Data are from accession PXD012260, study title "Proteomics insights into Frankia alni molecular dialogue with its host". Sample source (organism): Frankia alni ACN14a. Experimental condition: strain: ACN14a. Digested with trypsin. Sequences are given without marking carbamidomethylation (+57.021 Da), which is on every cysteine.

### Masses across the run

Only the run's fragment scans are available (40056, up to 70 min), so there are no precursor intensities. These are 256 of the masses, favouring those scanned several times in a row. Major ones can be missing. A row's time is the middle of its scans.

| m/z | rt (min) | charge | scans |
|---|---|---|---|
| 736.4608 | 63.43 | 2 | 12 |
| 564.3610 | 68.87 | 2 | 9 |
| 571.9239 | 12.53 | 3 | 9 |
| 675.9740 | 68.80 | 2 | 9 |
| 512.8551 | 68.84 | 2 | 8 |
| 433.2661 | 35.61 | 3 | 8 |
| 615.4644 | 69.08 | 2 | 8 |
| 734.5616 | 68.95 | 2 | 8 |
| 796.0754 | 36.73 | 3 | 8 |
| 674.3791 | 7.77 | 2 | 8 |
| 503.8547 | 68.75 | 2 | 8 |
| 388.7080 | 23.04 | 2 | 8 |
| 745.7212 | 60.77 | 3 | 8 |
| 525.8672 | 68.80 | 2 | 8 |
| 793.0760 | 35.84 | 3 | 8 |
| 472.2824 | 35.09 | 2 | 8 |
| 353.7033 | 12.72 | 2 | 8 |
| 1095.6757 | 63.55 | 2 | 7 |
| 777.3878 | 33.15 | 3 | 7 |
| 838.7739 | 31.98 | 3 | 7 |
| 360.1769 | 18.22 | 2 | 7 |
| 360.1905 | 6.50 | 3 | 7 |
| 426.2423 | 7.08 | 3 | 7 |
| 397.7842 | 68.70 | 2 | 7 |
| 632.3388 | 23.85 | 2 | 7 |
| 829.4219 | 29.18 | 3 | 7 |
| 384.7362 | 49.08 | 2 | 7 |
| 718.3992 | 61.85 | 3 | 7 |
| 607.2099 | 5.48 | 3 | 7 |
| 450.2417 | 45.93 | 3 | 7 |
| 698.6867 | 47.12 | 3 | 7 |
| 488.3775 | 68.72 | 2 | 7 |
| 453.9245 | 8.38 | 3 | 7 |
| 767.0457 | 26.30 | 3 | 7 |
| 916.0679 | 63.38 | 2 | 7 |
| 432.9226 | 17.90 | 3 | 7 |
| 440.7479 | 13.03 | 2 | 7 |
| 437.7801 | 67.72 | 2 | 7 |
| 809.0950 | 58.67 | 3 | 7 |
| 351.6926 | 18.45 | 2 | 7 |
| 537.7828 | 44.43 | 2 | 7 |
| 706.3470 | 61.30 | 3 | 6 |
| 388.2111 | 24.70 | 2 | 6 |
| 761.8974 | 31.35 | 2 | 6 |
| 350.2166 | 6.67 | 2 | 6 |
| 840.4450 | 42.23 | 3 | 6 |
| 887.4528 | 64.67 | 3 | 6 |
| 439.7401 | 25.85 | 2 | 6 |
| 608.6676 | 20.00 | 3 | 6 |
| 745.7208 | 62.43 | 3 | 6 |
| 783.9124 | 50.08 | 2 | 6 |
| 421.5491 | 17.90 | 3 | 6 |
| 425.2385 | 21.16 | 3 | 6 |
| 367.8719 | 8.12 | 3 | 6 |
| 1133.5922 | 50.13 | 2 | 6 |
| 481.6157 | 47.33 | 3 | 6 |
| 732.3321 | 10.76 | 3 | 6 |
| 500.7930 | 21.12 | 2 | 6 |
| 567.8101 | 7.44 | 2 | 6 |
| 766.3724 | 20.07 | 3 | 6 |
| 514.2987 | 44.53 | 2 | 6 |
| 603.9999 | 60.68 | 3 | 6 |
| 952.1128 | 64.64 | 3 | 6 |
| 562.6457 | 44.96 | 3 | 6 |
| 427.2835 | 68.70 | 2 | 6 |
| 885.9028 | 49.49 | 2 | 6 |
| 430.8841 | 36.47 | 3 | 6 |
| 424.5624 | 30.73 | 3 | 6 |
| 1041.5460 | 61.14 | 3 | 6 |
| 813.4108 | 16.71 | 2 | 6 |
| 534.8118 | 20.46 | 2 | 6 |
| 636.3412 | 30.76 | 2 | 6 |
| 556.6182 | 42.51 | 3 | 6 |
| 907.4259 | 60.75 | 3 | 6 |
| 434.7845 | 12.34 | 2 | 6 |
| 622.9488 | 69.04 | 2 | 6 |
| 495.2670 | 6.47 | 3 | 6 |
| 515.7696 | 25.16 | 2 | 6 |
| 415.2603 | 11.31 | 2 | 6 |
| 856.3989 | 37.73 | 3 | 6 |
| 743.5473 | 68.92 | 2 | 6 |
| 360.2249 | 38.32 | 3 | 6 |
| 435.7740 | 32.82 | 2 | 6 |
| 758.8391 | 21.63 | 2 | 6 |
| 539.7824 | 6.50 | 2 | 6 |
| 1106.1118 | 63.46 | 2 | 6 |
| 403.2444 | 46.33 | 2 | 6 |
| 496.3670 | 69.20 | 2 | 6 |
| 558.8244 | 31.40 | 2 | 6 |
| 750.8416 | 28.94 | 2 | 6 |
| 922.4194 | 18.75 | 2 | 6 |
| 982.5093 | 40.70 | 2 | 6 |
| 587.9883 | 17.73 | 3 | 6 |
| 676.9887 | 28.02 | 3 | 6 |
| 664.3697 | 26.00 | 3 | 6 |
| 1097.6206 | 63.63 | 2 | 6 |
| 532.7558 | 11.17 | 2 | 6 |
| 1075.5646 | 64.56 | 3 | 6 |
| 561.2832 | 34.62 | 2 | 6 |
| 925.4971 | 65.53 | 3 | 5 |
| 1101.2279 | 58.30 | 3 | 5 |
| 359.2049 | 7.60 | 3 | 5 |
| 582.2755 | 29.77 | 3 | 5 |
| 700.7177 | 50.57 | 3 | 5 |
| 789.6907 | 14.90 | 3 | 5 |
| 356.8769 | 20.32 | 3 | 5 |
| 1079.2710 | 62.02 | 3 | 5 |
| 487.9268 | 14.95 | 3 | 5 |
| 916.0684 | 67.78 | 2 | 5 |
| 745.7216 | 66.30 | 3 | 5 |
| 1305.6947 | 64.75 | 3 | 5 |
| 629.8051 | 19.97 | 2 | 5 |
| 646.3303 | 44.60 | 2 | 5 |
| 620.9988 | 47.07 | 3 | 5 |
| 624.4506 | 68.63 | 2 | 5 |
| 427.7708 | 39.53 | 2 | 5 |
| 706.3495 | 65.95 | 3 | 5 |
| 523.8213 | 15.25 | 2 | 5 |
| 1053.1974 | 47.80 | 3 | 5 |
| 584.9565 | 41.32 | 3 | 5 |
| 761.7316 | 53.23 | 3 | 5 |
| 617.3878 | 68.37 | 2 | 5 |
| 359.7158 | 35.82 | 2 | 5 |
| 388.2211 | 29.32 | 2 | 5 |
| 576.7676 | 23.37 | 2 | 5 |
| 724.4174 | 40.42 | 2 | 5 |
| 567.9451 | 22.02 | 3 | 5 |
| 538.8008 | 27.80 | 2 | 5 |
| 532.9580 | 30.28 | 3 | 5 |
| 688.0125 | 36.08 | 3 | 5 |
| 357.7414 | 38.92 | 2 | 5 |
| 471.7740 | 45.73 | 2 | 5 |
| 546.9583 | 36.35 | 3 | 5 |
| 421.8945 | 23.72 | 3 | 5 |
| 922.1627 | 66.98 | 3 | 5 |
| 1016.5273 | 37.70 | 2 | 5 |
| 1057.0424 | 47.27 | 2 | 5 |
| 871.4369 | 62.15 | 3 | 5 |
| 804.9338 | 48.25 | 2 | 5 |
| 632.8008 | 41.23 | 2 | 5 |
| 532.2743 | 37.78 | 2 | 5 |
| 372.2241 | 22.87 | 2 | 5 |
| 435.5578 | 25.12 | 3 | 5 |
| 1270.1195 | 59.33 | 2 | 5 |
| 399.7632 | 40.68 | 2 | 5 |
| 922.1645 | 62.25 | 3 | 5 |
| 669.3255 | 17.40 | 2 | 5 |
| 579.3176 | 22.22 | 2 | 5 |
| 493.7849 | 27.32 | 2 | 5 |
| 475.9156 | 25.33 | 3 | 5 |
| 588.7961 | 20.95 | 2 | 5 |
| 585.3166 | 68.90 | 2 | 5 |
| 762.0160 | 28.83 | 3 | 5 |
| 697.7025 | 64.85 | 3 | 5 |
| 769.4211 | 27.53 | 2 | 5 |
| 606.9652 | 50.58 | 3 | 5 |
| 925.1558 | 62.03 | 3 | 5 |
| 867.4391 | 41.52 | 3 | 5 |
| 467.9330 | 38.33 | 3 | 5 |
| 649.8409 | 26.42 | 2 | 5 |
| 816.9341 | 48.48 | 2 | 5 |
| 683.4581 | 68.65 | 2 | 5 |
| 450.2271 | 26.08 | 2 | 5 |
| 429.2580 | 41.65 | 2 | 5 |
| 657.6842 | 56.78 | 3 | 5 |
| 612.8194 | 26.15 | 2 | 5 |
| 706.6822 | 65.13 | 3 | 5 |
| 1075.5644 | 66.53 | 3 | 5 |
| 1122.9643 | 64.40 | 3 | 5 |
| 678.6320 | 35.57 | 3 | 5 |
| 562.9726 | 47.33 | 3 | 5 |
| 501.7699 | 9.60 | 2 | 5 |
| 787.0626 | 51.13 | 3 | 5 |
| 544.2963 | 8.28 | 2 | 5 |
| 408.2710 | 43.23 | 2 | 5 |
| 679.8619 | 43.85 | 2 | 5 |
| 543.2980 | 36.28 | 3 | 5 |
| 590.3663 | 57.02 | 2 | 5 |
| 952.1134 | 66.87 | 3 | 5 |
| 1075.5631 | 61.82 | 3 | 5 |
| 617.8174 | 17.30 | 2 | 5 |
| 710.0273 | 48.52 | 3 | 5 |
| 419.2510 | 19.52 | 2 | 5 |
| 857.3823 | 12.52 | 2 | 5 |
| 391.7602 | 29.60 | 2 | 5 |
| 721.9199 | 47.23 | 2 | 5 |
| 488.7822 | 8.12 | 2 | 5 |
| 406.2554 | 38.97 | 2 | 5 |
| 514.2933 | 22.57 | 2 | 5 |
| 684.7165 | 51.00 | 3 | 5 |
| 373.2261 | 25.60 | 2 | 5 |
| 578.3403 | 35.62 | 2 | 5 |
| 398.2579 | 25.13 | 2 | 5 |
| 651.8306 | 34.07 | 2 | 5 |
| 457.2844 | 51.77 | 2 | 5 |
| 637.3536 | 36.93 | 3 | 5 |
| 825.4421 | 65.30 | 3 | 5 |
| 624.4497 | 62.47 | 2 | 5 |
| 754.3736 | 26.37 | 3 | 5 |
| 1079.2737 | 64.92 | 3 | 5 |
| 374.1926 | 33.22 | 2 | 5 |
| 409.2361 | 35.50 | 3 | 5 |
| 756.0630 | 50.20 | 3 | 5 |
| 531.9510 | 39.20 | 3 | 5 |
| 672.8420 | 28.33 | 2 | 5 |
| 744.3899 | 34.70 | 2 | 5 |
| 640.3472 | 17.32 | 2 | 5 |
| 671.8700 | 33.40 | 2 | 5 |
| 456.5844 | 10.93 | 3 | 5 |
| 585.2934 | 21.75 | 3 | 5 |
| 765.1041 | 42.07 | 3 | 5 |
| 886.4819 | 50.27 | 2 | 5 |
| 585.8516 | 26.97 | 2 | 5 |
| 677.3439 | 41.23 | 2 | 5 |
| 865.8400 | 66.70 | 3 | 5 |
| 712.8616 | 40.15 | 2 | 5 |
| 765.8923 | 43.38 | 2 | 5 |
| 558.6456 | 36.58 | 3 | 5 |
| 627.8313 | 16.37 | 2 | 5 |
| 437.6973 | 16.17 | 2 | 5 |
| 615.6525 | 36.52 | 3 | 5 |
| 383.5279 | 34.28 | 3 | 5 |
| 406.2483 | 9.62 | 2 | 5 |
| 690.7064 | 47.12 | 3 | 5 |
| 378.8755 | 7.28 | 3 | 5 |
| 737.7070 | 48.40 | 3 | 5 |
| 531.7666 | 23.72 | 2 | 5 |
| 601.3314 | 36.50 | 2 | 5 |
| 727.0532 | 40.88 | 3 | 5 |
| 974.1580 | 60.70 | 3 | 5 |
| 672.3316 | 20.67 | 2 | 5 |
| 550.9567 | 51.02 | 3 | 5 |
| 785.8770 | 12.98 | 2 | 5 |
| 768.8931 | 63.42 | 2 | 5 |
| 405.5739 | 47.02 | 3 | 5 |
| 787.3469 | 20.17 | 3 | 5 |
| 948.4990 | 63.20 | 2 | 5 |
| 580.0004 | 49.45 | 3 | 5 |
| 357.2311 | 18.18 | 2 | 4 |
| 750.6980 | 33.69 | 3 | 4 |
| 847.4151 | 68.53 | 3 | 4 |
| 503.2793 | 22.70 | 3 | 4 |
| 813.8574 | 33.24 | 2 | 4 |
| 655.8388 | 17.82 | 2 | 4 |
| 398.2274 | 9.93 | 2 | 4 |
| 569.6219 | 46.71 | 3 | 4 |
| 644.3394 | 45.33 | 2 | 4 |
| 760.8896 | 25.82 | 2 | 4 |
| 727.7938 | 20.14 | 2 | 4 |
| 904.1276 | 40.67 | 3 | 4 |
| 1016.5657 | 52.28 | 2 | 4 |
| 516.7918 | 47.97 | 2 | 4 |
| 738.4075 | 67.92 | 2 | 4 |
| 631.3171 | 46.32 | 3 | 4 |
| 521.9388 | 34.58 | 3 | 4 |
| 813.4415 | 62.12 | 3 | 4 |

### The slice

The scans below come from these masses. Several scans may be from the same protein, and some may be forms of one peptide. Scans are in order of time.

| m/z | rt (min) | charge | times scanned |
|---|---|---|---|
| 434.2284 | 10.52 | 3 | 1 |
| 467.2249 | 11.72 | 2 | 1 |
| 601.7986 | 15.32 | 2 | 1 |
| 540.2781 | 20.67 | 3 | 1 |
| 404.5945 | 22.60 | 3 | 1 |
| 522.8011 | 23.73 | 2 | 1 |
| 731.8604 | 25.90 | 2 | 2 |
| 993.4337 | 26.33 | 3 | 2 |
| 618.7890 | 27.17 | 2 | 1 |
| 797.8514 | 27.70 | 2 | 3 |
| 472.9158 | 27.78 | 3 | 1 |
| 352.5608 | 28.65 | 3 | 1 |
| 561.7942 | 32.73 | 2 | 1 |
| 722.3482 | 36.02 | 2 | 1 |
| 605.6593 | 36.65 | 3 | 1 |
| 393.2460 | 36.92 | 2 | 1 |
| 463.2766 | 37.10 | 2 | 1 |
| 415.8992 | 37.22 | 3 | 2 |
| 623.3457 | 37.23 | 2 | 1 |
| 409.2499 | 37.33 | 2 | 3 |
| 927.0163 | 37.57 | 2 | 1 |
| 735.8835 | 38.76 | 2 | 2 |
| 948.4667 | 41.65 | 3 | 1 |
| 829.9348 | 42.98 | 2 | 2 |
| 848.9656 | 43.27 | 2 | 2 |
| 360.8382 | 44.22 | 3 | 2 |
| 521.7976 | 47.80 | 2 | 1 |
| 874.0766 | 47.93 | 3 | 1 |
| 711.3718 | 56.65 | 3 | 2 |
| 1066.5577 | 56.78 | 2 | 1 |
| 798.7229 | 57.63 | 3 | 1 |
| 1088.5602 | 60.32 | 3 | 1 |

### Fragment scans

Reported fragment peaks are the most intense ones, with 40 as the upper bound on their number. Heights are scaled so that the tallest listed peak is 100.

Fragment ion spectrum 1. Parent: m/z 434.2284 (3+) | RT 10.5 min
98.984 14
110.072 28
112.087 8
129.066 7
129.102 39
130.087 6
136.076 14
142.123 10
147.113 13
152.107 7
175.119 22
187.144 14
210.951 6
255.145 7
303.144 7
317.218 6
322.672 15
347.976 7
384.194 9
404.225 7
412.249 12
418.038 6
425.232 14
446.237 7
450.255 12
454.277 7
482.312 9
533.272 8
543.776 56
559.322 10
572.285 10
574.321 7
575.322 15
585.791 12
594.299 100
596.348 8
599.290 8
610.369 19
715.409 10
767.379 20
Assignments:
m/z 110.072: imm(H)
m/z 112.087: imm(R-NH3)
m/z 136.076: imm(Y)
m/z 175.119: y1
m/z 187.144: a2
m/z 384.194: y6²⁺
m/z 404.225: y3
m/z 533.272: y4
m/z 543.776: y8²⁺
m/z 585.791: y9-NH3²⁺
m/z 594.299: y9²⁺
m/z 767.379: y6
Hits:
1. LTYRPHEQTR, high

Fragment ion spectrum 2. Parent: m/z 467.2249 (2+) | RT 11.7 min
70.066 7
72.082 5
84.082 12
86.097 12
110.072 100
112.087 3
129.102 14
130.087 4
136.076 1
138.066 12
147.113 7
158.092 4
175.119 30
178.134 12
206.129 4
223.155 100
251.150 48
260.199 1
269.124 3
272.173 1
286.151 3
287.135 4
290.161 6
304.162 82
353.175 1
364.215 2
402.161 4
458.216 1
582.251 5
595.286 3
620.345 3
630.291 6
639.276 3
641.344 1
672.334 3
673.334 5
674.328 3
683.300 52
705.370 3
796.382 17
Assignments:
m/z 86.097: imm(L/I)
m/z 110.072: imm(H)
m/z 112.087: imm(R-NH3)
m/z 136.076: imm(Y)
m/z 158.092: y1-NH3
m/z 175.119: y1
m/z 223.155: a2
m/z 251.150: b2
m/z 286.151: y2-H2O
m/z 287.135: y2-NH3
m/z 304.162: y2
m/z 402.161: y3-NH3
m/z 458.216: precursor-H2O²⁺
m/z 582.251: y4
m/z 630.291: b5
m/z 683.300: y5
m/z 796.382: y6
Hits:
1. HITYDER, high

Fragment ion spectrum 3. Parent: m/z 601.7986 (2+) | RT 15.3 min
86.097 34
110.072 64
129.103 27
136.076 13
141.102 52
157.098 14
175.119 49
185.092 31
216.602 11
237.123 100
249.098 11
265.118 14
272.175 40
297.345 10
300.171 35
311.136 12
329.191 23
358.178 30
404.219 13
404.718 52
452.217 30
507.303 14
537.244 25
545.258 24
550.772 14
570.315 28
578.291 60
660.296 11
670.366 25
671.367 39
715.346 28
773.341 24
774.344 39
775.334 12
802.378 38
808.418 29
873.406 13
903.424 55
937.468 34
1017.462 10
Assignments:
m/z 86.097: imm(L/I)
m/z 110.072: imm(H)
m/z 175.119: y1
m/z 272.175: a2
m/z 300.171: b2
m/z 358.178: y7²⁺
m/z 452.217: y9²⁺
m/z 545.258: y10²⁺
m/z 578.291: y6
m/z 715.346: y7
m/z 802.378: y8
m/z 903.424: y9
Hits:
1. LWTSHGATSSR, high

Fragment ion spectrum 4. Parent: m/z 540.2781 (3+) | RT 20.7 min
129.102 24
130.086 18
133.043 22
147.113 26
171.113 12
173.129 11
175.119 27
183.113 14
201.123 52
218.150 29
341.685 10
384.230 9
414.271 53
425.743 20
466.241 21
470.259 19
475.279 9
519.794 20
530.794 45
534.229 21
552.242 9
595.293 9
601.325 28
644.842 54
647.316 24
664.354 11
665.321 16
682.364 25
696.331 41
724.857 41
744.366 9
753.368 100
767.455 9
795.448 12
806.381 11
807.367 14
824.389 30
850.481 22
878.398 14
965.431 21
Assignments:
m/z 133.043: imm(C(cam))
m/z 171.113: b2
m/z 175.119: y1
m/z 470.259: y8²⁺
m/z 519.794: y9²⁺
m/z 601.325: y10²⁺
m/z 644.842: y11²⁺
m/z 724.857: y12²⁺
m/z 744.366: y13-H2O²⁺
m/z 753.368: y13²⁺
Hits:
1. LGCSYVVVGHSERR, high
Further peaks fit a co-eluting peptide: VGRPGQSLQTEYQR, charge 3, m/z 540.28; its peaks: y3 466.241, b7 682.364, y5 696.331, b8 795.448, y6 824.389

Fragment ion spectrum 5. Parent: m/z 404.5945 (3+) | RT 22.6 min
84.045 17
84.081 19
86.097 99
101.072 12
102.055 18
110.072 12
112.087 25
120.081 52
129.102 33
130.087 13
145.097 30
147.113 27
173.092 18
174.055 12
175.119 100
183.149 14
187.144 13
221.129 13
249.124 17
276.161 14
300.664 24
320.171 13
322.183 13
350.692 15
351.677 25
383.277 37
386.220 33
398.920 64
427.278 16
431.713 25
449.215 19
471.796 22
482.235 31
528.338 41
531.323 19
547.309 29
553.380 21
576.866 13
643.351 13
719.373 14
Assignments:
m/z 84.045: imm(Q-NH3)
m/z 86.097: imm(L/I)
m/z 101.072: imm(Q)
m/z 112.087: imm(R-NH3)
m/z 175.119: y1
m/z 383.277: b3
m/z 398.920: precursor-NH3³⁺
m/z 427.278: y3-NH3
m/z 471.796: y8²⁺
m/z 528.338: y9²⁺
m/z 553.380: b5
Hits:
1. RILLGSQLRR, high

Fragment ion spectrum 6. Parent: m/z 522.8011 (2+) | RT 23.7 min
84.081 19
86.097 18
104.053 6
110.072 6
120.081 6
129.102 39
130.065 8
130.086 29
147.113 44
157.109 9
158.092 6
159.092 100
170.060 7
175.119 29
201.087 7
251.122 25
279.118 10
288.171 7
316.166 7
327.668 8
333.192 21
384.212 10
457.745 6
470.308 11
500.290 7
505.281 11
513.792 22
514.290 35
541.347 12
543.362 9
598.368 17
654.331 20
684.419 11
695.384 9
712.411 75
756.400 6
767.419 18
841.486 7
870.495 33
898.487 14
Assignments:
m/z 84.081: imm(K-NH3)
m/z 86.097: imm(L/I)
m/z 129.102: y1-H2O
m/z 130.086: y1-NH3
m/z 147.113: y1
m/z 159.092: imm(W)
m/z 316.166: y2-NH3
m/z 333.192: y2
m/z 470.308: b4
m/z 513.792: precursor-H2O²⁺
m/z 514.290: precursor-NH3²⁺
m/z 541.347: b5
m/z 598.368: b6
m/z 684.419: a7
m/z 695.384: b7-NH3
m/z 712.411: b7
m/z 870.495: a8
m/z 898.487: b8
Hits:
1. RTLVAGNWK, high

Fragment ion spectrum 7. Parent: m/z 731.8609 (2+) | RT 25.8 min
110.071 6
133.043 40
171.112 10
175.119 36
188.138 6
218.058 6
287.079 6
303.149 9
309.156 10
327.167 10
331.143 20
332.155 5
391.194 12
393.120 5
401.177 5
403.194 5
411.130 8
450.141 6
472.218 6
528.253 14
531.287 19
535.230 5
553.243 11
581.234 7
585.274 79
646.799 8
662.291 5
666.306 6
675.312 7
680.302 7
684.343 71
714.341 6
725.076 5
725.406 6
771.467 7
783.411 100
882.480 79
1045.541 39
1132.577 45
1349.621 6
Compared with scan 4, this peptide measures about 156.11 Da lighter. The peaks in common include that scan's b2 and y1. Moved by the same mass, divided by the ion's charge: that scan's y12²⁺ to 646.799 (y11²⁺ here), y13²⁺ to 675.312 (y12²⁺ here).
Assignments:
m/z 110.071: imm(H)
m/z 133.043: imm(C(cam))
m/z 171.112: b2
m/z 175.119: y1
m/z 218.058: GC internal
m/z 303.149: a3
m/z 331.143: b3
m/z 391.194: y3
m/z 393.120: CSY-H2O internal
m/z 411.130: CSY internal
m/z 528.253: y4
m/z 553.243: a5
m/z 581.234: b5
m/z 585.274: y5
m/z 646.799: y11²⁺
m/z 662.291: b6-H2O
m/z 666.306: y12-H2O²⁺
m/z 675.312: y12²⁺
m/z 680.302: b6
m/z 684.343: y6
m/z 783.411: y7
m/z 882.480: y8
m/z 1045.541: y9
m/z 1132.577: y10
m/z 1349.621: y12
Hits:
1. LGCSYVVVGHSER, high

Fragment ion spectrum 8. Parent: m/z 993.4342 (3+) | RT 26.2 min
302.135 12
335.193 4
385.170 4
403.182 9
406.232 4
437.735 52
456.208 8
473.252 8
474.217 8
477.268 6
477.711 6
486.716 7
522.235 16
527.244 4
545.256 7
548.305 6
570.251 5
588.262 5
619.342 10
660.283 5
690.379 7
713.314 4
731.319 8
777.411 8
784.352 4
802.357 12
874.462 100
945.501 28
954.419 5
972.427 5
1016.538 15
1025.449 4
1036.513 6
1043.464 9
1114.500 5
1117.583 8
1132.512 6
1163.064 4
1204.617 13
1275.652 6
Assignments: no ion series assigned
Hits: no peptide assigned

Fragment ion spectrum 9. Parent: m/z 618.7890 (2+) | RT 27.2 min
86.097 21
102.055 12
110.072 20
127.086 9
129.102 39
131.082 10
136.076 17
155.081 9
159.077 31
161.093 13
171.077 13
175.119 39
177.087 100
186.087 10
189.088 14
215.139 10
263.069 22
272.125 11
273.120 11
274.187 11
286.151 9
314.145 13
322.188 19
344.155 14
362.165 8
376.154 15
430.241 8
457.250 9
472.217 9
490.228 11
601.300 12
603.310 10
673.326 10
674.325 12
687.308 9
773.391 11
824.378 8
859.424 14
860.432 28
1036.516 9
Assignments:
m/z 86.097: imm(L/I)
m/z 102.055: imm(E)
m/z 159.077: y2-H2O
m/z 161.093: a2
m/z 171.077: b2-H2O
m/z 177.087: y2
m/z 186.087: GAG internal
m/z 189.088: b2
m/z 272.125: b3-H2O
m/z 273.120: GGAS internal
m/z 344.155: y5-H2O
m/z 362.165: y5
m/z 472.217: y7-H2O
m/z 490.228: y7
m/z 603.310: y8
Hits:
1. TSTSAGELGAGGASA, fairly high

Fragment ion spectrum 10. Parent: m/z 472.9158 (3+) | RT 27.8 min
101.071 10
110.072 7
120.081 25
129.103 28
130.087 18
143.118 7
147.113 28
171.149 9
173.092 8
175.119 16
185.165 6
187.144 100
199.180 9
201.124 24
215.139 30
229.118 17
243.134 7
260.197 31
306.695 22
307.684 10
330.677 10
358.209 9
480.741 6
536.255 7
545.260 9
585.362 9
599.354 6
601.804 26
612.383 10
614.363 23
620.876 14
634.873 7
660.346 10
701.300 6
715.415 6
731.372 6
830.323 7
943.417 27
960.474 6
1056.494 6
Assignments:
m/z 101.071: imm(Q)
m/z 129.103: y1-H2O
m/z 130.087: y1-NH3
m/z 147.113: y1
m/z 187.144: a2
m/z 201.124: DL-CO internal
m/z 215.139: b2
m/z 229.118: DL internal
m/z 243.134: LE internal
m/z 260.197: y2
m/z 480.741: y8²⁺
m/z 536.255: y9-H2O²⁺
m/z 545.260: y9²⁺
m/z 601.804: y10²⁺
m/z 960.474: y8
Hits:
1. TLLEQEGRDDLK, fairly high

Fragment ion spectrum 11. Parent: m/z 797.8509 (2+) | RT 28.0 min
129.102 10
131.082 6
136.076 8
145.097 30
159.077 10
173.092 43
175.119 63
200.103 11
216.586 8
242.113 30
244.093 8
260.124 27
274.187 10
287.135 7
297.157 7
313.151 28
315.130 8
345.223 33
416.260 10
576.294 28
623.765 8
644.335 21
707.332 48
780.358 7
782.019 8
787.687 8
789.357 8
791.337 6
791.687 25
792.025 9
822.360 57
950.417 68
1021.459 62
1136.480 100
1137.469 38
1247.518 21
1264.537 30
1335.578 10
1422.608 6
Assignments:
m/z 131.082: AS-CO internal
m/z 145.097: a2
m/z 159.077: AS internal
m/z 173.092: b2
m/z 175.119: y1
m/z 200.103: AQ internal
m/z 242.113: b3-H2O
m/z 244.093: QD internal
m/z 260.124: b3
m/z 274.187: y2
m/z 287.135: SAQ internal
m/z 313.151: b4-H2O
m/z 315.130: AQD internal
m/z 345.223: y3
m/z 416.260: y4
m/z 576.294: y5
m/z 623.765: y11-H2O²⁺
m/z 707.332: y6
m/z 822.360: y7
m/z 950.417: y8
m/z 1021.459: y9
m/z 1136.480: y10
m/z 1247.518: y11-NH3
m/z 1264.537: y11
m/z 1335.578: y12
m/z 1422.608: y13
Hits:
1. TASAQDAQDMCAAVR, high

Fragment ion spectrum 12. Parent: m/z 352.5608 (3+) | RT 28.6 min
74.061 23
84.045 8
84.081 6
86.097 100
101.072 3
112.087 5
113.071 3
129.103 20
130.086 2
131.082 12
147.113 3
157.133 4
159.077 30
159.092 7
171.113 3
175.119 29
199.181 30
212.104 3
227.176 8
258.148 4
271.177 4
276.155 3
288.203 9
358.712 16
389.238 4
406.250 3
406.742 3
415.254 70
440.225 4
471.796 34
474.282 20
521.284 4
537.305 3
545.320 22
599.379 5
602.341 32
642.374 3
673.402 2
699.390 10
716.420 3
Compared with scan 5, the neutral mass is about 156.10 Da lighter. Recurring here: scan 5's y1 and y8²⁺. Moved by the same mass: scan 5's b3 to 227.176 (b2 here).
Assignments:
m/z 84.045: imm(Q-NH3)
m/z 86.097: imm(L/I)
m/z 101.072: imm(Q)
m/z 112.087: imm(R-NH3)
m/z 171.113: LG internal
m/z 175.119: y1
m/z 199.181: a2
m/z 227.176: b2
m/z 358.712: y6²⁺
m/z 406.250: y7-H2O²⁺
m/z 406.742: y7-NH3²⁺
m/z 415.254: y7²⁺
m/z 471.796: y8²⁺
m/z 642.374: y5-NH3
m/z 699.390: y6-NH3
m/z 716.420: y6
Hits:
1. ILLGSQLRR, fairly high

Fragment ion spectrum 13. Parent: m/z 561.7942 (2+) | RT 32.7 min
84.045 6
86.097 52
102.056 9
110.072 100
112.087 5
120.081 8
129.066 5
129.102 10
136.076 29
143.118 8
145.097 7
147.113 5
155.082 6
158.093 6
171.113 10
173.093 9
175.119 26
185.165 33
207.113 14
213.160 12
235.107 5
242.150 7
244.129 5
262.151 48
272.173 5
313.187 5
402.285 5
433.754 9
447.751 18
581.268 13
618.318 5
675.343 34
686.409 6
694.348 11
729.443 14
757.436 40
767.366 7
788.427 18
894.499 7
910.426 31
Assignments:
m/z 84.045: imm(E-H2O)
m/z 86.097: imm(L/I)
m/z 102.056: imm(E)
m/z 112.087: imm(R-NH3)
m/z 136.076: imm(Y)
m/z 158.093: y1-NH3
m/z 175.119: y1
m/z 185.165: a2
m/z 213.160: b2
m/z 581.268: y5
m/z 694.348: y6
m/z 910.426: y8
Hits:
1. VISELGGEYR, fairly high
Further peaks fit a co-eluting peptide: RPIVGYAHLGGALDSR, charge 3, m/z 561.31; its peaks: y2 262.151, y6 618.318, y7 675.343, b7 757.436, y8 788.427, b8 894.499

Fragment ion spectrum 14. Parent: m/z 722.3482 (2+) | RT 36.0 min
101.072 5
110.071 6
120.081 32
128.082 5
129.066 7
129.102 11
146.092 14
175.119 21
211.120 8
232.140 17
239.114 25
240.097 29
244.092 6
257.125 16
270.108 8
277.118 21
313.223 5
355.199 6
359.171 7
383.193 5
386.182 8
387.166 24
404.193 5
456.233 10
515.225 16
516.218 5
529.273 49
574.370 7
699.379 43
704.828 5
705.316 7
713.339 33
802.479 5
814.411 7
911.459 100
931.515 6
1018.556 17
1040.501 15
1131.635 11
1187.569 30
Assignments:
m/z 101.072: a1
m/z 120.081: imm(F)
m/z 175.119: y1
m/z 232.140: y2
m/z 239.114: b2-H2O
m/z 240.097: b2-NH3
m/z 257.125: b2
m/z 270.108: PDG internal
m/z 277.118: FE internal
m/z 383.193: PDGL internal
m/z 386.182: b3-H2O
m/z 387.166: b3-NH3
m/z 404.193: b3
m/z 456.233: y9²⁺
m/z 515.225: b4-H2O
m/z 529.273: y5
m/z 699.379: y7
m/z 713.339: precursor-H2O²⁺
m/z 814.411: y8
m/z 911.459: y9
m/z 1040.501: y10
m/z 1187.569: y11
Hits:
1. QQFEPDGLPAEGR, high

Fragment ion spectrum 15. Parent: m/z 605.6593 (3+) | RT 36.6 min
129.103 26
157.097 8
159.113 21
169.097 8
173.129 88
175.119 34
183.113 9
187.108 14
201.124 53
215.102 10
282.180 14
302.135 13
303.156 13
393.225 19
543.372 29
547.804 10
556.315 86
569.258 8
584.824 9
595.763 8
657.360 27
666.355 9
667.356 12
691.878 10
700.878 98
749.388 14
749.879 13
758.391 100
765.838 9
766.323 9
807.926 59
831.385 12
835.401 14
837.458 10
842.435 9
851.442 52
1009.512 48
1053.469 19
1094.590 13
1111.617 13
Assignments:
m/z 159.113: SV-CO internal
m/z 169.097: PA internal
m/z 173.129: a2
m/z 175.119: y1
m/z 183.113: b2-H2O
m/z 187.108: SV internal
m/z 201.124: b2
m/z 215.102: VD internal
m/z 282.180: b3-H2O
m/z 302.135: SVD internal
m/z 543.372: y4
m/z 547.804: y10-NH3²⁺
m/z 556.315: y10²⁺
m/z 569.258: PASTPD internal
m/z 657.360: y12²⁺
m/z 691.878: y13-H2O²⁺
m/z 700.878: y13²⁺
m/z 749.388: y14-H2O²⁺
m/z 749.879: y14-NH3²⁺
m/z 758.391: y14²⁺
m/z 807.926: y15²⁺
m/z 842.435: y16-H2O²⁺
m/z 851.442: y16²⁺
m/z 1094.590: y10-NH3
m/z 1111.617: y10
Hits:
1. LSVDSTTPASTPDVLRR, high

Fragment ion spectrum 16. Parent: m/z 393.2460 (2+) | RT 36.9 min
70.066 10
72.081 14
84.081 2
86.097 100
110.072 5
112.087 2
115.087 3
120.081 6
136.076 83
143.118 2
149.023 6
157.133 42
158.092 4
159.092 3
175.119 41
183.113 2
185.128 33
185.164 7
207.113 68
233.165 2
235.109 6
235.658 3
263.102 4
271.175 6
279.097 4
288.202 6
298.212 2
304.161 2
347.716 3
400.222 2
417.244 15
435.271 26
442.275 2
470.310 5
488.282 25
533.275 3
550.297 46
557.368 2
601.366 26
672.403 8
Assignments:
m/z 86.097: imm(L/I)
m/z 112.087: imm(R-NH3)
m/z 157.133: a2
m/z 158.092: y1-NH3
m/z 175.119: y1
m/z 185.128: b2
m/z 271.175: y2-NH3
m/z 288.202: y2
m/z 298.212: b3
m/z 400.222: y3-NH3
m/z 417.244: y3
m/z 488.282: y4
m/z 601.366: y5
Hits:
1. ALLAELR, low
2. LALAIER, very low

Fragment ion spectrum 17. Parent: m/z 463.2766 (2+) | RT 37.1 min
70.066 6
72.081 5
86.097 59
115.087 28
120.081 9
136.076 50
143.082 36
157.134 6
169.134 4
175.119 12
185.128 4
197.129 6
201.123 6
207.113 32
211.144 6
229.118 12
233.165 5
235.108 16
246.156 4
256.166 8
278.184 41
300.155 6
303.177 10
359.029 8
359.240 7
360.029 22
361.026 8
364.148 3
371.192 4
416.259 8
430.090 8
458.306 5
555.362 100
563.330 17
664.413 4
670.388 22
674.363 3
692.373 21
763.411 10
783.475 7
Assignments:
m/z 70.066: imm(P)
m/z 72.081: imm(V)
m/z 86.097: imm(L/I)
m/z 115.087: a2
m/z 143.082: b2
m/z 157.134: AL-CO internal
m/z 169.134: PV-CO internal
m/z 175.119: y1
m/z 185.128: AL internal
m/z 197.129: PV internal
m/z 201.123: LD-CO internal
m/z 229.118: LD internal
m/z 246.156: y2
m/z 256.166: b3
m/z 278.184: y5²⁺
m/z 300.155: ALD internal
m/z 359.240: y3
m/z 371.192: b4
m/z 458.306: y4
m/z 555.362: y5
m/z 670.388: y6
m/z 783.475: y7
Hits:
1. AALDPVLAR, high
Further peaks fit a co-eluting peptide: YAEFLAGR, charge 2, m/z 463.74; its peaks: b2 235.108, y3 303.177, b3 364.148, y4 416.259, y5 563.330, y6 692.373, y7 763.411

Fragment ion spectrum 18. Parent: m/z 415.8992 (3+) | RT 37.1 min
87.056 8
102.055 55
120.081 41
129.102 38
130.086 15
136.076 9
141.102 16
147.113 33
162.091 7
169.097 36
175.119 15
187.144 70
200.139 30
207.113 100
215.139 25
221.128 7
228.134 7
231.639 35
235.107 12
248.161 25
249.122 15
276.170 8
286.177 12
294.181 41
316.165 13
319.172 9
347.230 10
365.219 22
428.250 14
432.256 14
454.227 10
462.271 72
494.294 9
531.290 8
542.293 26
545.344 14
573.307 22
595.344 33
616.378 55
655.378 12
Assignments:
m/z 87.056: imm(N)
m/z 102.055: imm(E)
m/z 175.119: y1
m/z 200.139: a2
m/z 228.134: b2
m/z 231.639: y4²⁺
m/z 462.271: y4
m/z 573.307: y5-H2O
m/z 655.378: b7
Hits:
1. LNIGTGVETSVR, fairly high

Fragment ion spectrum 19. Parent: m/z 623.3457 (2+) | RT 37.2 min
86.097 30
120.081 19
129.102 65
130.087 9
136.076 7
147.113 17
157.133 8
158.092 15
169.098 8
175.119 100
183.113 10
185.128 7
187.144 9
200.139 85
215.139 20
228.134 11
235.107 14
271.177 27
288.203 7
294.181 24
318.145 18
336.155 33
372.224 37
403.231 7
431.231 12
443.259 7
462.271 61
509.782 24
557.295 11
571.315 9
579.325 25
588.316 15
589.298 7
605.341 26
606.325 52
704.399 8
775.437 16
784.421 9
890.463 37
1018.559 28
The same neutral mass as scan 18, in a different charge state and at about the same time. Recurring here: that scan's b2, y1 and y4.
Assignments:
m/z 86.097: imm(L/I)
m/z 158.092: y1-NH3
m/z 175.119: y1
m/z 200.139: a2
m/z 228.134: b2
m/z 462.271: y4
m/z 509.782: y10²⁺
m/z 784.421: b8
m/z 1018.559: y10
Hits:
1. LNIGTGVETSVR, medium

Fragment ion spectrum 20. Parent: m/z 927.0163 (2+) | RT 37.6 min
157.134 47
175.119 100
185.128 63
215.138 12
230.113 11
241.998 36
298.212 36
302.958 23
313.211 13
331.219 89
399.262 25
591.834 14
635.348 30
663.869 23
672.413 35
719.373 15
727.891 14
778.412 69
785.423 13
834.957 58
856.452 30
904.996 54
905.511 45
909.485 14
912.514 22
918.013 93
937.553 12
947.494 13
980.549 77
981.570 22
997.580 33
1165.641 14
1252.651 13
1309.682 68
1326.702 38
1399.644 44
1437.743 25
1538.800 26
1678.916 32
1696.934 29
Assignments:
m/z 157.134: a2
m/z 175.119: y1
m/z 185.128: b2
m/z 215.138: IT internal
m/z 230.113: TQ internal
m/z 298.212: b3
m/z 313.211: y2-H2O
m/z 331.219: y2
m/z 399.262: b4
m/z 591.834: y11²⁺
m/z 635.348: y12²⁺
m/z 663.869: y13²⁺
m/z 672.413: y5
m/z 719.373: y14-NH3²⁺
m/z 727.891: y14²⁺
m/z 778.412: y15²⁺
m/z 785.423: b9
m/z 834.957: y16²⁺
m/z 856.452: b10
m/z 918.013: precursor-H2O²⁺
m/z 980.549: y8-NH3
m/z 997.580: y8
m/z 1165.641: y11-NH3
m/z 1252.651: y12-NH3
m/z 1309.682: y13-NH3
m/z 1326.702: y13
m/z 1437.743: y14-NH3
m/z 1538.800: y15-NH3
m/z 1678.916: b17
Hits:
1. AIITQGSGGAPVEVIERR, high

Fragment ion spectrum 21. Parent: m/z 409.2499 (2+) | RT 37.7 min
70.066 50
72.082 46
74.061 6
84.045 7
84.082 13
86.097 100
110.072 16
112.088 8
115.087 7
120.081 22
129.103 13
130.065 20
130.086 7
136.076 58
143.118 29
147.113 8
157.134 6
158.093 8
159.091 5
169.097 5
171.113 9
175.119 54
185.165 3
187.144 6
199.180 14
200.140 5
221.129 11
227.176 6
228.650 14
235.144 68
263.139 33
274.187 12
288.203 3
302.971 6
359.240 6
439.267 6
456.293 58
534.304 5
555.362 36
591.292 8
Assignments:
m/z 70.066: imm(P)
m/z 72.082: imm(V)
m/z 86.097: imm(L/I)
m/z 112.088: imm(R-NH3)
m/z 136.076: imm(Y)
m/z 158.093: y1-NH3
m/z 169.097: PA internal
m/z 175.119: y1
m/z 228.650: y4²⁺
m/z 235.144: a2
m/z 263.139: b2
m/z 288.203: y2
m/z 359.240: y3
m/z 439.267: y4-NH3
m/z 456.293: y4
m/z 555.362: y5
Hits:
1. YVVPALR, high

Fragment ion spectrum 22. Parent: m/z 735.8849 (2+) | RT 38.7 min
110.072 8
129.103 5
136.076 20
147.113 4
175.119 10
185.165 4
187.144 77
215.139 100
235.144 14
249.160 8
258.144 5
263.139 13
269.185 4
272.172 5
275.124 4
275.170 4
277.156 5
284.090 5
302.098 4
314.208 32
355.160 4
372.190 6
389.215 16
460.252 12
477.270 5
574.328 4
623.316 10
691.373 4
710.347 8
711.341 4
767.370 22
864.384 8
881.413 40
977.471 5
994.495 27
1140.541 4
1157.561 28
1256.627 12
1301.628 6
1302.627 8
Assignments:
m/z 129.103: y1-H2O
m/z 136.076: imm(Y)
m/z 147.113: y1
m/z 187.144: a2
m/z 215.139: b2
m/z 235.144: VY-CO internal
m/z 249.160: YL-CO internal
m/z 258.144: y2-NH3
m/z 263.139: VY internal
m/z 275.170: y2
m/z 277.156: YL internal
m/z 314.208: b3
m/z 372.190: y3-NH3
m/z 389.215: y3
m/z 460.252: y4
m/z 477.270: b4
m/z 623.316: y5
m/z 710.347: y6
m/z 767.370: y7
m/z 864.384: y8-NH3
m/z 881.413: y8
m/z 977.471: y9-NH3
m/z 994.495: y9
m/z 1140.541: y10-NH3
m/z 1157.561: y10
m/z 1256.627: y11
Hits:
1. TLVYLNGSYANQK, high

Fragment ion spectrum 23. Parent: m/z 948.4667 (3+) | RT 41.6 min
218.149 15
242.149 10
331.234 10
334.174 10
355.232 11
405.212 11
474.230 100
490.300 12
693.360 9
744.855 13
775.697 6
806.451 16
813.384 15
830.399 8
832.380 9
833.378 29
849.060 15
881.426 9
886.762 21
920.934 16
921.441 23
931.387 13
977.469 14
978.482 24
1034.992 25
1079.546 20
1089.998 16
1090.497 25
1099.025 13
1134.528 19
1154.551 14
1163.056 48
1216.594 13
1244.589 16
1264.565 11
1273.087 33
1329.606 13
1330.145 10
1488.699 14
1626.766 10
Assignments:
m/z 218.149: y2
m/z 242.149: ALG internal
m/z 331.234: y3
m/z 334.174: LGY internal
m/z 355.232: b4
m/z 405.212: ALGY internal
m/z 693.360: y7
m/z 744.855: y16²⁺
m/z 806.451: y8
m/z 813.384: y17²⁺
m/z 849.060: y26³⁺
m/z 920.934: y19²⁺
m/z 921.441: y19²⁺ isotope
m/z 977.469: y20²⁺
m/z 978.482: y10
m/z 1034.992: y21²⁺
m/z 1079.546: y11
m/z 1089.998: y22-H2O²⁺
m/z 1090.497: y22-NH3²⁺
m/z 1099.025: y22²⁺
m/z 1134.528: y23²⁺
m/z 1154.551: y24-NH3²⁺
m/z 1163.056: y24²⁺
m/z 1216.594: y12
m/z 1244.589: y25²⁺
m/z 1264.565: y26-NH3²⁺
m/z 1273.087: y26²⁺
m/z 1329.606: y27²⁺
m/z 1488.699: y16
m/z 1626.766: b17
Hits:
1. LALGYGAQDLSQHGSGAHTGDISGSMLAK via the M+1 peak, high

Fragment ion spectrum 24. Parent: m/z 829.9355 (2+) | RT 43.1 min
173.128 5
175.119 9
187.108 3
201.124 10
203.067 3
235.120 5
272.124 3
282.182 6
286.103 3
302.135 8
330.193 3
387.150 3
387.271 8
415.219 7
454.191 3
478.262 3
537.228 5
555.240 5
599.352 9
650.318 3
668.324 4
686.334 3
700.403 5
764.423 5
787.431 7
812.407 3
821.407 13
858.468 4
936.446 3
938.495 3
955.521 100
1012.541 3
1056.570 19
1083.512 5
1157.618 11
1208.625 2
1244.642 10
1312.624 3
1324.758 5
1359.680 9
Compared with scan 15, the neutral mass is about 156.10 Da lighter. The peaks in common include scan 15's b2 and y1. Shifted by that mass, divided by the ion's charge: that scan's y4 to 387.271 (y3 here), y10 to 955.521 (y9 here), y10²⁺ to 478.262 (y9²⁺ here).
Assignments:
m/z 173.128: a2
m/z 175.119: y1
m/z 187.108: SV internal
m/z 201.124: b2
m/z 203.067: DS internal
m/z 282.182: b3-H2O
m/z 302.135: SVD internal
m/z 387.271: y3
m/z 415.219: b4
m/z 478.262: y9²⁺
m/z 599.352: y5
m/z 686.334: b7-H2O
m/z 700.403: y6
m/z 787.431: y7
m/z 858.468: y8
m/z 938.495: y9-NH3
m/z 955.521: y9
m/z 1056.570: y10
m/z 1157.618: y11
m/z 1244.642: y12
m/z 1359.680: y13
Hits:
1. LSVDSTTPASTPDVLR, high

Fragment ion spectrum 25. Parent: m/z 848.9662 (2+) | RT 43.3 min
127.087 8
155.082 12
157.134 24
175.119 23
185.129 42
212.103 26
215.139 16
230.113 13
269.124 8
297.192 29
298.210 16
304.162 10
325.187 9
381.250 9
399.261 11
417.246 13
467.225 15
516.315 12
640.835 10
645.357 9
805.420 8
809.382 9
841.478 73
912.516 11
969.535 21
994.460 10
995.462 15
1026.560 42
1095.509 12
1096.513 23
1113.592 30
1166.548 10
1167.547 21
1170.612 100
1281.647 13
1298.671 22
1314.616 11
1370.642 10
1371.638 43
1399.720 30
Against scan 20, this peptide measures about 156.10 Da lighter. The peaks in common include scan 20's b2, b3, b4 and y1. Moved by the same mass: scan 20's y5 to 516.315 (y4 here), y8 to 841.478 (y7 here), y13 to 1170.612 (y12 here).
Assignments:
m/z 157.134: a2
m/z 175.119: y1
m/z 185.129: b2
m/z 215.139: IT internal
m/z 230.113: TQ internal
m/z 298.210: b3
m/z 304.162: y2
m/z 381.250: b4-H2O
m/z 399.261: b4
m/z 417.246: y3
m/z 516.315: y4
m/z 640.835: y13-H2O²⁺
m/z 645.357: y5
m/z 841.478: y7
m/z 912.516: y8
m/z 969.535: y9
m/z 1026.560: y10
m/z 1113.592: y11
m/z 1170.612: y12
m/z 1281.647: y13-NH3
m/z 1298.671: y13
m/z 1399.720: y14
Hits:
1. AIITQGSGGAPVEVIER, high
Further peaks fit a co-eluting peptide: GPGIGFATGQGAVDYER, charge 2, m/z 847.91; its peaks: b2 155.082, b3 212.103, b4 325.187, y3 467.225, y7 809.382, y9 994.460, y10 1095.509, y11 1166.548, y13 1370.642

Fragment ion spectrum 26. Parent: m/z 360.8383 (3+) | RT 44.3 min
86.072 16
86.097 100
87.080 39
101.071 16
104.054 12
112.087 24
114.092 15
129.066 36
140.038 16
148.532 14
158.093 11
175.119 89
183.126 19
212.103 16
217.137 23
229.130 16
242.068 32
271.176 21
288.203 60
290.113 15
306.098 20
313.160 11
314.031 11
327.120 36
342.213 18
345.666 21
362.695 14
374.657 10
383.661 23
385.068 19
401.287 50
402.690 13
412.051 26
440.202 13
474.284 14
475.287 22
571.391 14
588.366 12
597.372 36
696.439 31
Assignments: no ion series assigned
Hits: unassigned

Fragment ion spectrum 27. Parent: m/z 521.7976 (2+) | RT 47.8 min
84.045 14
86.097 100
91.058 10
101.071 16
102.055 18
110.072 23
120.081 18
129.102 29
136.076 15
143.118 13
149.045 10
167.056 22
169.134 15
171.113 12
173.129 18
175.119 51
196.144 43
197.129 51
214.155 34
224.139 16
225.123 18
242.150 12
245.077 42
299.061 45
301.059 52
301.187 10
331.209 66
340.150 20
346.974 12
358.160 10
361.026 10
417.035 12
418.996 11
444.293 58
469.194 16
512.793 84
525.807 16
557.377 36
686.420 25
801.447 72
Assignments:
m/z 84.045: imm(E-H2O)
m/z 86.097: imm(L/I)
m/z 101.071: a1
m/z 102.055: imm(E)
m/z 143.118: LG-CO internal
m/z 171.113: LG internal
m/z 175.119: y1
m/z 214.155: a2
m/z 224.139: b2-H2O
m/z 225.123: b2-NH3
m/z 242.150: b2
m/z 245.077: DE internal
m/z 331.209: y3
m/z 340.150: b3-NH3
m/z 358.160: LDE internal
m/z 444.293: y4
m/z 469.194: b4-NH3
m/z 512.793: precursor-H2O²⁺
m/z 557.377: y5
m/z 686.420: y6
m/z 801.447: y7
Hits:
1. QLDELLGVR, high

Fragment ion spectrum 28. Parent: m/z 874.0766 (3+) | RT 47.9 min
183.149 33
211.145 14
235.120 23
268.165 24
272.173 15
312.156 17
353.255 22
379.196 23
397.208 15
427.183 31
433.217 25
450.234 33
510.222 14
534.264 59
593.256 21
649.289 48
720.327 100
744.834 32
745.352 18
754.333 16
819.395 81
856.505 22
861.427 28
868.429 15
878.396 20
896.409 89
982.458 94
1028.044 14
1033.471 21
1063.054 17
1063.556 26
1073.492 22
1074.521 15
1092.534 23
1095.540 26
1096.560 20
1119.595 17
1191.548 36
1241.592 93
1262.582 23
Assignments:
m/z 235.120: b2
m/z 312.156: PVD internal
m/z 427.183: PVDD internal
m/z 433.217: y5
m/z 534.264: y6
m/z 649.289: y7
m/z 720.327: y8
m/z 819.395: y9
m/z 878.396: b8-H2O
m/z 896.409: b8
m/z 982.458: y10
m/z 1074.521: b10-H2O
m/z 1092.534: b10
m/z 1095.540: y11
m/z 1241.592: y24²⁺
Hits:
1. HPAWTGM[+15.9949]VPVDDTTLYVADTGGSGR via the M+1 peak, medium
2. HPAW[+15.9949]TGMVPVDDTTLYVADTGGSGR via the M+1 peak, very low

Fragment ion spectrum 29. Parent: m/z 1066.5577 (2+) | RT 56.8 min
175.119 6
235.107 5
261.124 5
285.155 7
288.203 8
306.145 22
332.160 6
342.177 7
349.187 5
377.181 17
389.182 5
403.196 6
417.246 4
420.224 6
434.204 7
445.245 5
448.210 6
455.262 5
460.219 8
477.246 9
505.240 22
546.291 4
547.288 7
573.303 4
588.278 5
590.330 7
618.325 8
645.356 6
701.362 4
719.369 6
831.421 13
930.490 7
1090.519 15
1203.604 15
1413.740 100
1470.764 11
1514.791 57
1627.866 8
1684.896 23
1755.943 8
Assignments:
m/z 175.119: y1
m/z 235.107: AY internal
m/z 288.203: y2
m/z 306.145: b3
m/z 349.187: a4
m/z 377.181: b4
m/z 417.246: y3
m/z 477.246: a6
m/z 505.240: b6
m/z 546.291: y4
m/z 590.330: a7
m/z 618.325: b7
m/z 645.356: y5
m/z 701.362: b8-H2O
m/z 719.369: b8
m/z 831.421: y7
m/z 930.490: y8
m/z 1090.519: y9
m/z 1203.604: y10
m/z 1413.740: y12
m/z 1514.791: y13
m/z 1627.866: y14
m/z 1684.896: y15
m/z 1755.943: y16
Hits:
1. AAYAAGITPILCVGEVEEIR, high

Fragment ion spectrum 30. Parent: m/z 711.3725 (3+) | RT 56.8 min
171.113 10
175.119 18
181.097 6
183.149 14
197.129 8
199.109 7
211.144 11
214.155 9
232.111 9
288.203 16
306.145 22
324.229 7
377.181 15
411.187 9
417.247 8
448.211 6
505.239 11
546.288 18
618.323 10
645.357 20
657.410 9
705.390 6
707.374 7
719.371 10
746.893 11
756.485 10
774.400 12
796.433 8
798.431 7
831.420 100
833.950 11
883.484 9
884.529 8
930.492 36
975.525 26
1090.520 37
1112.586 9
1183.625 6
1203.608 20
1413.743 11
The same neutral mass as scan 29, at another charge and at about the same time. Shared peaks include that scan's y3, y4, y5, y7, y8, y9, y10 and y12.
Assignments:
m/z 171.113: GI internal
m/z 175.119: y1
m/z 181.097: TP-H2O internal
m/z 183.149: PI-CO internal
m/z 199.109: TP internal
m/z 211.144: PI internal
m/z 288.203: y2
m/z 306.145: b3
m/z 324.229: PIL internal
m/z 377.181: b4
m/z 417.247: y3
m/z 505.239: b6
m/z 546.288: y4
m/z 618.323: b7
m/z 645.357: y5
m/z 707.374: y12²⁺
m/z 719.371: b8
m/z 774.400: y6
m/z 831.420: y7
m/z 833.950: y15-H2O²⁺
m/z 930.492: y8
m/z 1090.520: y9
m/z 1203.608: y10
m/z 1413.743: y12
Hits:
1. AAYAAGITPILCVGEVEEIR, high

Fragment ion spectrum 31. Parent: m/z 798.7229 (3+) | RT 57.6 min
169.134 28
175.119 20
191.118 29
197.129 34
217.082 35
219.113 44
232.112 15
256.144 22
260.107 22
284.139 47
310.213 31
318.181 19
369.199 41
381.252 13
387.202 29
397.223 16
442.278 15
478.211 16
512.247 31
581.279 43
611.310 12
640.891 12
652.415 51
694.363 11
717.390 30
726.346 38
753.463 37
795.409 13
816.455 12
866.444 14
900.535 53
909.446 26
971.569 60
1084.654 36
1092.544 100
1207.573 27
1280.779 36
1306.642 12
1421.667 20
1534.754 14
Assignments:
m/z 175.119: y1
m/z 191.118: a2
m/z 219.113: b2
m/z 318.181: b3
m/z 369.199: y3
m/z 397.223: PWL internal
m/z 478.211: b4
m/z 512.247: PWLD internal
m/z 581.279: y5
m/z 694.363: y6
m/z 726.346: PWLDVD internal
m/z 795.409: y7
m/z 866.444: y8
m/z 909.446: y16²⁺
m/z 1092.544: y10
m/z 1207.573: y11
m/z 1306.642: y12
m/z 1421.667: y13
m/z 1534.754: y14
Hits:
1. AFVCVPWLDVDPEATLPDHGR, high
Further peaks fit a co-eluting peptide: SEVPVLAFTPIPAVR, charge 2, m/z 798.46; its peaks: b2 217.082, y4 442.278, y6 652.415, y7 753.463, y8 900.535, y9 971.569, y10 1084.654, y12 1280.779

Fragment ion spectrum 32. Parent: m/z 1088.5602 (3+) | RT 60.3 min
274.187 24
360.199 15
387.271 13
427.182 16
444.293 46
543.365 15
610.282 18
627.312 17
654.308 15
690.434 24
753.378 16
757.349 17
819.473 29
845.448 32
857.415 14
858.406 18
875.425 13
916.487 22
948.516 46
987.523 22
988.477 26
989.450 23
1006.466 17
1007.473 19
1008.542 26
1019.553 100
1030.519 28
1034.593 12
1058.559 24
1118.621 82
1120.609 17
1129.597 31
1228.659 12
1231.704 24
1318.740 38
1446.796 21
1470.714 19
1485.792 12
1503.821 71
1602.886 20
Assignments:
m/z 274.187: y2
m/z 387.271: y3
m/z 427.182: PDVD internal
m/z 444.293: y4
m/z 543.365: y5
m/z 610.282: b7-NH3
m/z 627.312: b7
m/z 690.434: y6
m/z 757.349: b8-NH3
m/z 819.473: y7
m/z 857.415: b9-H2O
m/z 858.406: b9-NH3
m/z 875.425: b9
m/z 948.516: y8
m/z 989.450: b10-NH3
m/z 1006.466: b10
m/z 1007.473: b10 isotope
m/z 1019.553: y9
m/z 1118.621: y10
m/z 1231.704: y11
m/z 1318.740: y12
m/z 1446.796: y14
m/z 1503.821: y15
m/z 1602.886: y16
Hits:
1. AANAGELFTMPDVDGGLVGGASLVAEEFVGIVR via the M+2 peak, high

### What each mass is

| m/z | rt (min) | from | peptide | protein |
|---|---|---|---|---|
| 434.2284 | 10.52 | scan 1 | LTYRPHEQTR | Uncharacterized protein (Q0RSC4) |
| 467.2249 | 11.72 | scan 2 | HITYDER | AB hydrolase-1 domain-containing protein (Q0RMN2) |
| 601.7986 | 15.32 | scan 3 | LWTSHGATSSR | Acyl-CoA dehydrogenase (Q0RK26) |
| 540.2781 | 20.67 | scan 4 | LGCSYVVVGHSERR | tpiA |
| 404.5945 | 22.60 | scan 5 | RILLGSQLRR | HTH cro/C1-type domain-containing protein (Q0RE59) |
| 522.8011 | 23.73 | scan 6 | RTLVAGNWK | tpiA |
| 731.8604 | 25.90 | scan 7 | LGCSYVVVGHSER | tpiA |
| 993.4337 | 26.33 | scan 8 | unknown | - |
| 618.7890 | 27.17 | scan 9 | TSTSAGELGAGGASA | folK |
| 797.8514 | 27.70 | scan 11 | TASAQDAQDMCAAVR | tpiA |
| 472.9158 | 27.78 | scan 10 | TLLEQEGRDDLK | Core domain-containing protein (Q0RFH6) |
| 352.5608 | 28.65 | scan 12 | ILLGSQLRR | HTH cro/C1-type domain-containing protein (Q0RE59) |
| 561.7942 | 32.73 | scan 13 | VISELGGEYR | AB hydrolase-1 domain-containing protein (Q0RMN2) |
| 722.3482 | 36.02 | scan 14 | QQFEPDGLPAEGR | Uncharacterized protein (Q0RSC4) |
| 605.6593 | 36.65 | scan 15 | LSVDSTTPASTPDVLRR | HTH cro/C1-type domain-containing protein (Q0RE59) |
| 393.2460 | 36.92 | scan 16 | ALLAELR (uncertain) | FRAAL4592, if the peptide is right |
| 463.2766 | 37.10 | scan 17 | AALDPVLAR | AB hydrolase-1 domain-containing protein (Q0RMN2) |
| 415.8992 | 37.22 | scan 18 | LNIGTGVETSVR | UDP-glucose 4-epimerase (UDP-galactose 4-epimerase) (Q0RD41) |
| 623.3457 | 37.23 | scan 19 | LNIGTGVETSVR (uncertain) | UDP-glucose 4-epimerase (UDP-galactose 4-epimerase) (Q0RD41), if the peptide is right |
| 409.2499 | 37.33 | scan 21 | YVVPALR | Glycosyl transferase (Q0RTB7) |
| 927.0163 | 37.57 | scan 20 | AIITQGSGGAPVEVIERR | HTH cro/C1-type domain-containing protein (Q0RE59) |
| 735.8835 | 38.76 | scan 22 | TLVYLNGSYANQK | AB hydrolase-1 domain-containing protein (Q0RMN2) |
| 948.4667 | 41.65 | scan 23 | LALGYGAQDLSQHGSGAHTGDISGSMLAK via the M+1 peak | tpiA |
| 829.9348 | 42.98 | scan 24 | LSVDSTTPASTPDVLR | HTH cro/C1-type domain-containing protein (Q0RE59) |
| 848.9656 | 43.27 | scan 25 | AIITQGSGGAPVEVIER | HTH cro/C1-type domain-containing protein (Q0RE59) |
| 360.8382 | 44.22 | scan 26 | unknown | - |
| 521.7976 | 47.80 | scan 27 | QLDELLGVR | folK |
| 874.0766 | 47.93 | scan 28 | HPAWTGM[+15.9949]VPVDDTTLYVADTGGSGR via the M+1 peak (site uncertain) | AB hydrolase-1 domain-containing protein (Q0RMN2) |
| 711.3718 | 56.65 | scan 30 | AAYAAGITPILCVGEVEEIR | tpiA |
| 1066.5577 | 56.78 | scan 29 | AAYAAGITPILCVGEVEEIR | tpiA |
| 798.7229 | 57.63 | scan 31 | AFVCVPWLDVDPEATLPDHGR | folK |
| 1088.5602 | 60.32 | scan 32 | AANAGELFTMPDVDGGLVGGASLVAEEFVGIVR via the M+2 peak | tpiA |

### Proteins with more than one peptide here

- Scans 1 and 14: 2 peptides of Uncharacterized protein (FRAAL0872, Q0RSC4). These scans cover residues 277-289 and 321-330 of its 703 residues.
- Scans 2, 13, 17, 22 and 28: 5 peptides of AB hydrolase-1 domain-containing protein (FRAAL2568, Q0RMN2). These scans cover residues 5-42, 47-63 and 216-224 of its 265 residues.
- Scans 4, 6, 7, 11, 23, 29, 30 and 32: 7 peptides of Triosephosphate isomerase (tpiA, Q0RH07). These scans cover residues 30-38, 88-130, 146-165, 208-222 and 247-279 of its 284 residues.
- Scans 5, 12, 15, 20, 24 and 25: 6 peptides of HTH cro/C1-type domain-containing protein (FRAAL5620, Q0RE59). These scans cover residues 3-12, 125-142 and 256-272 of its 277 residues.
- Scans 9, 27 and 31: 3 peptides of 2-amino-4-hydroxy-6-hydroxymethyldihydropteridine diphosphokinase (folK, Q0RB57). These scans cover residues 38-46, 132-152 and 196-210 of its 210 residues.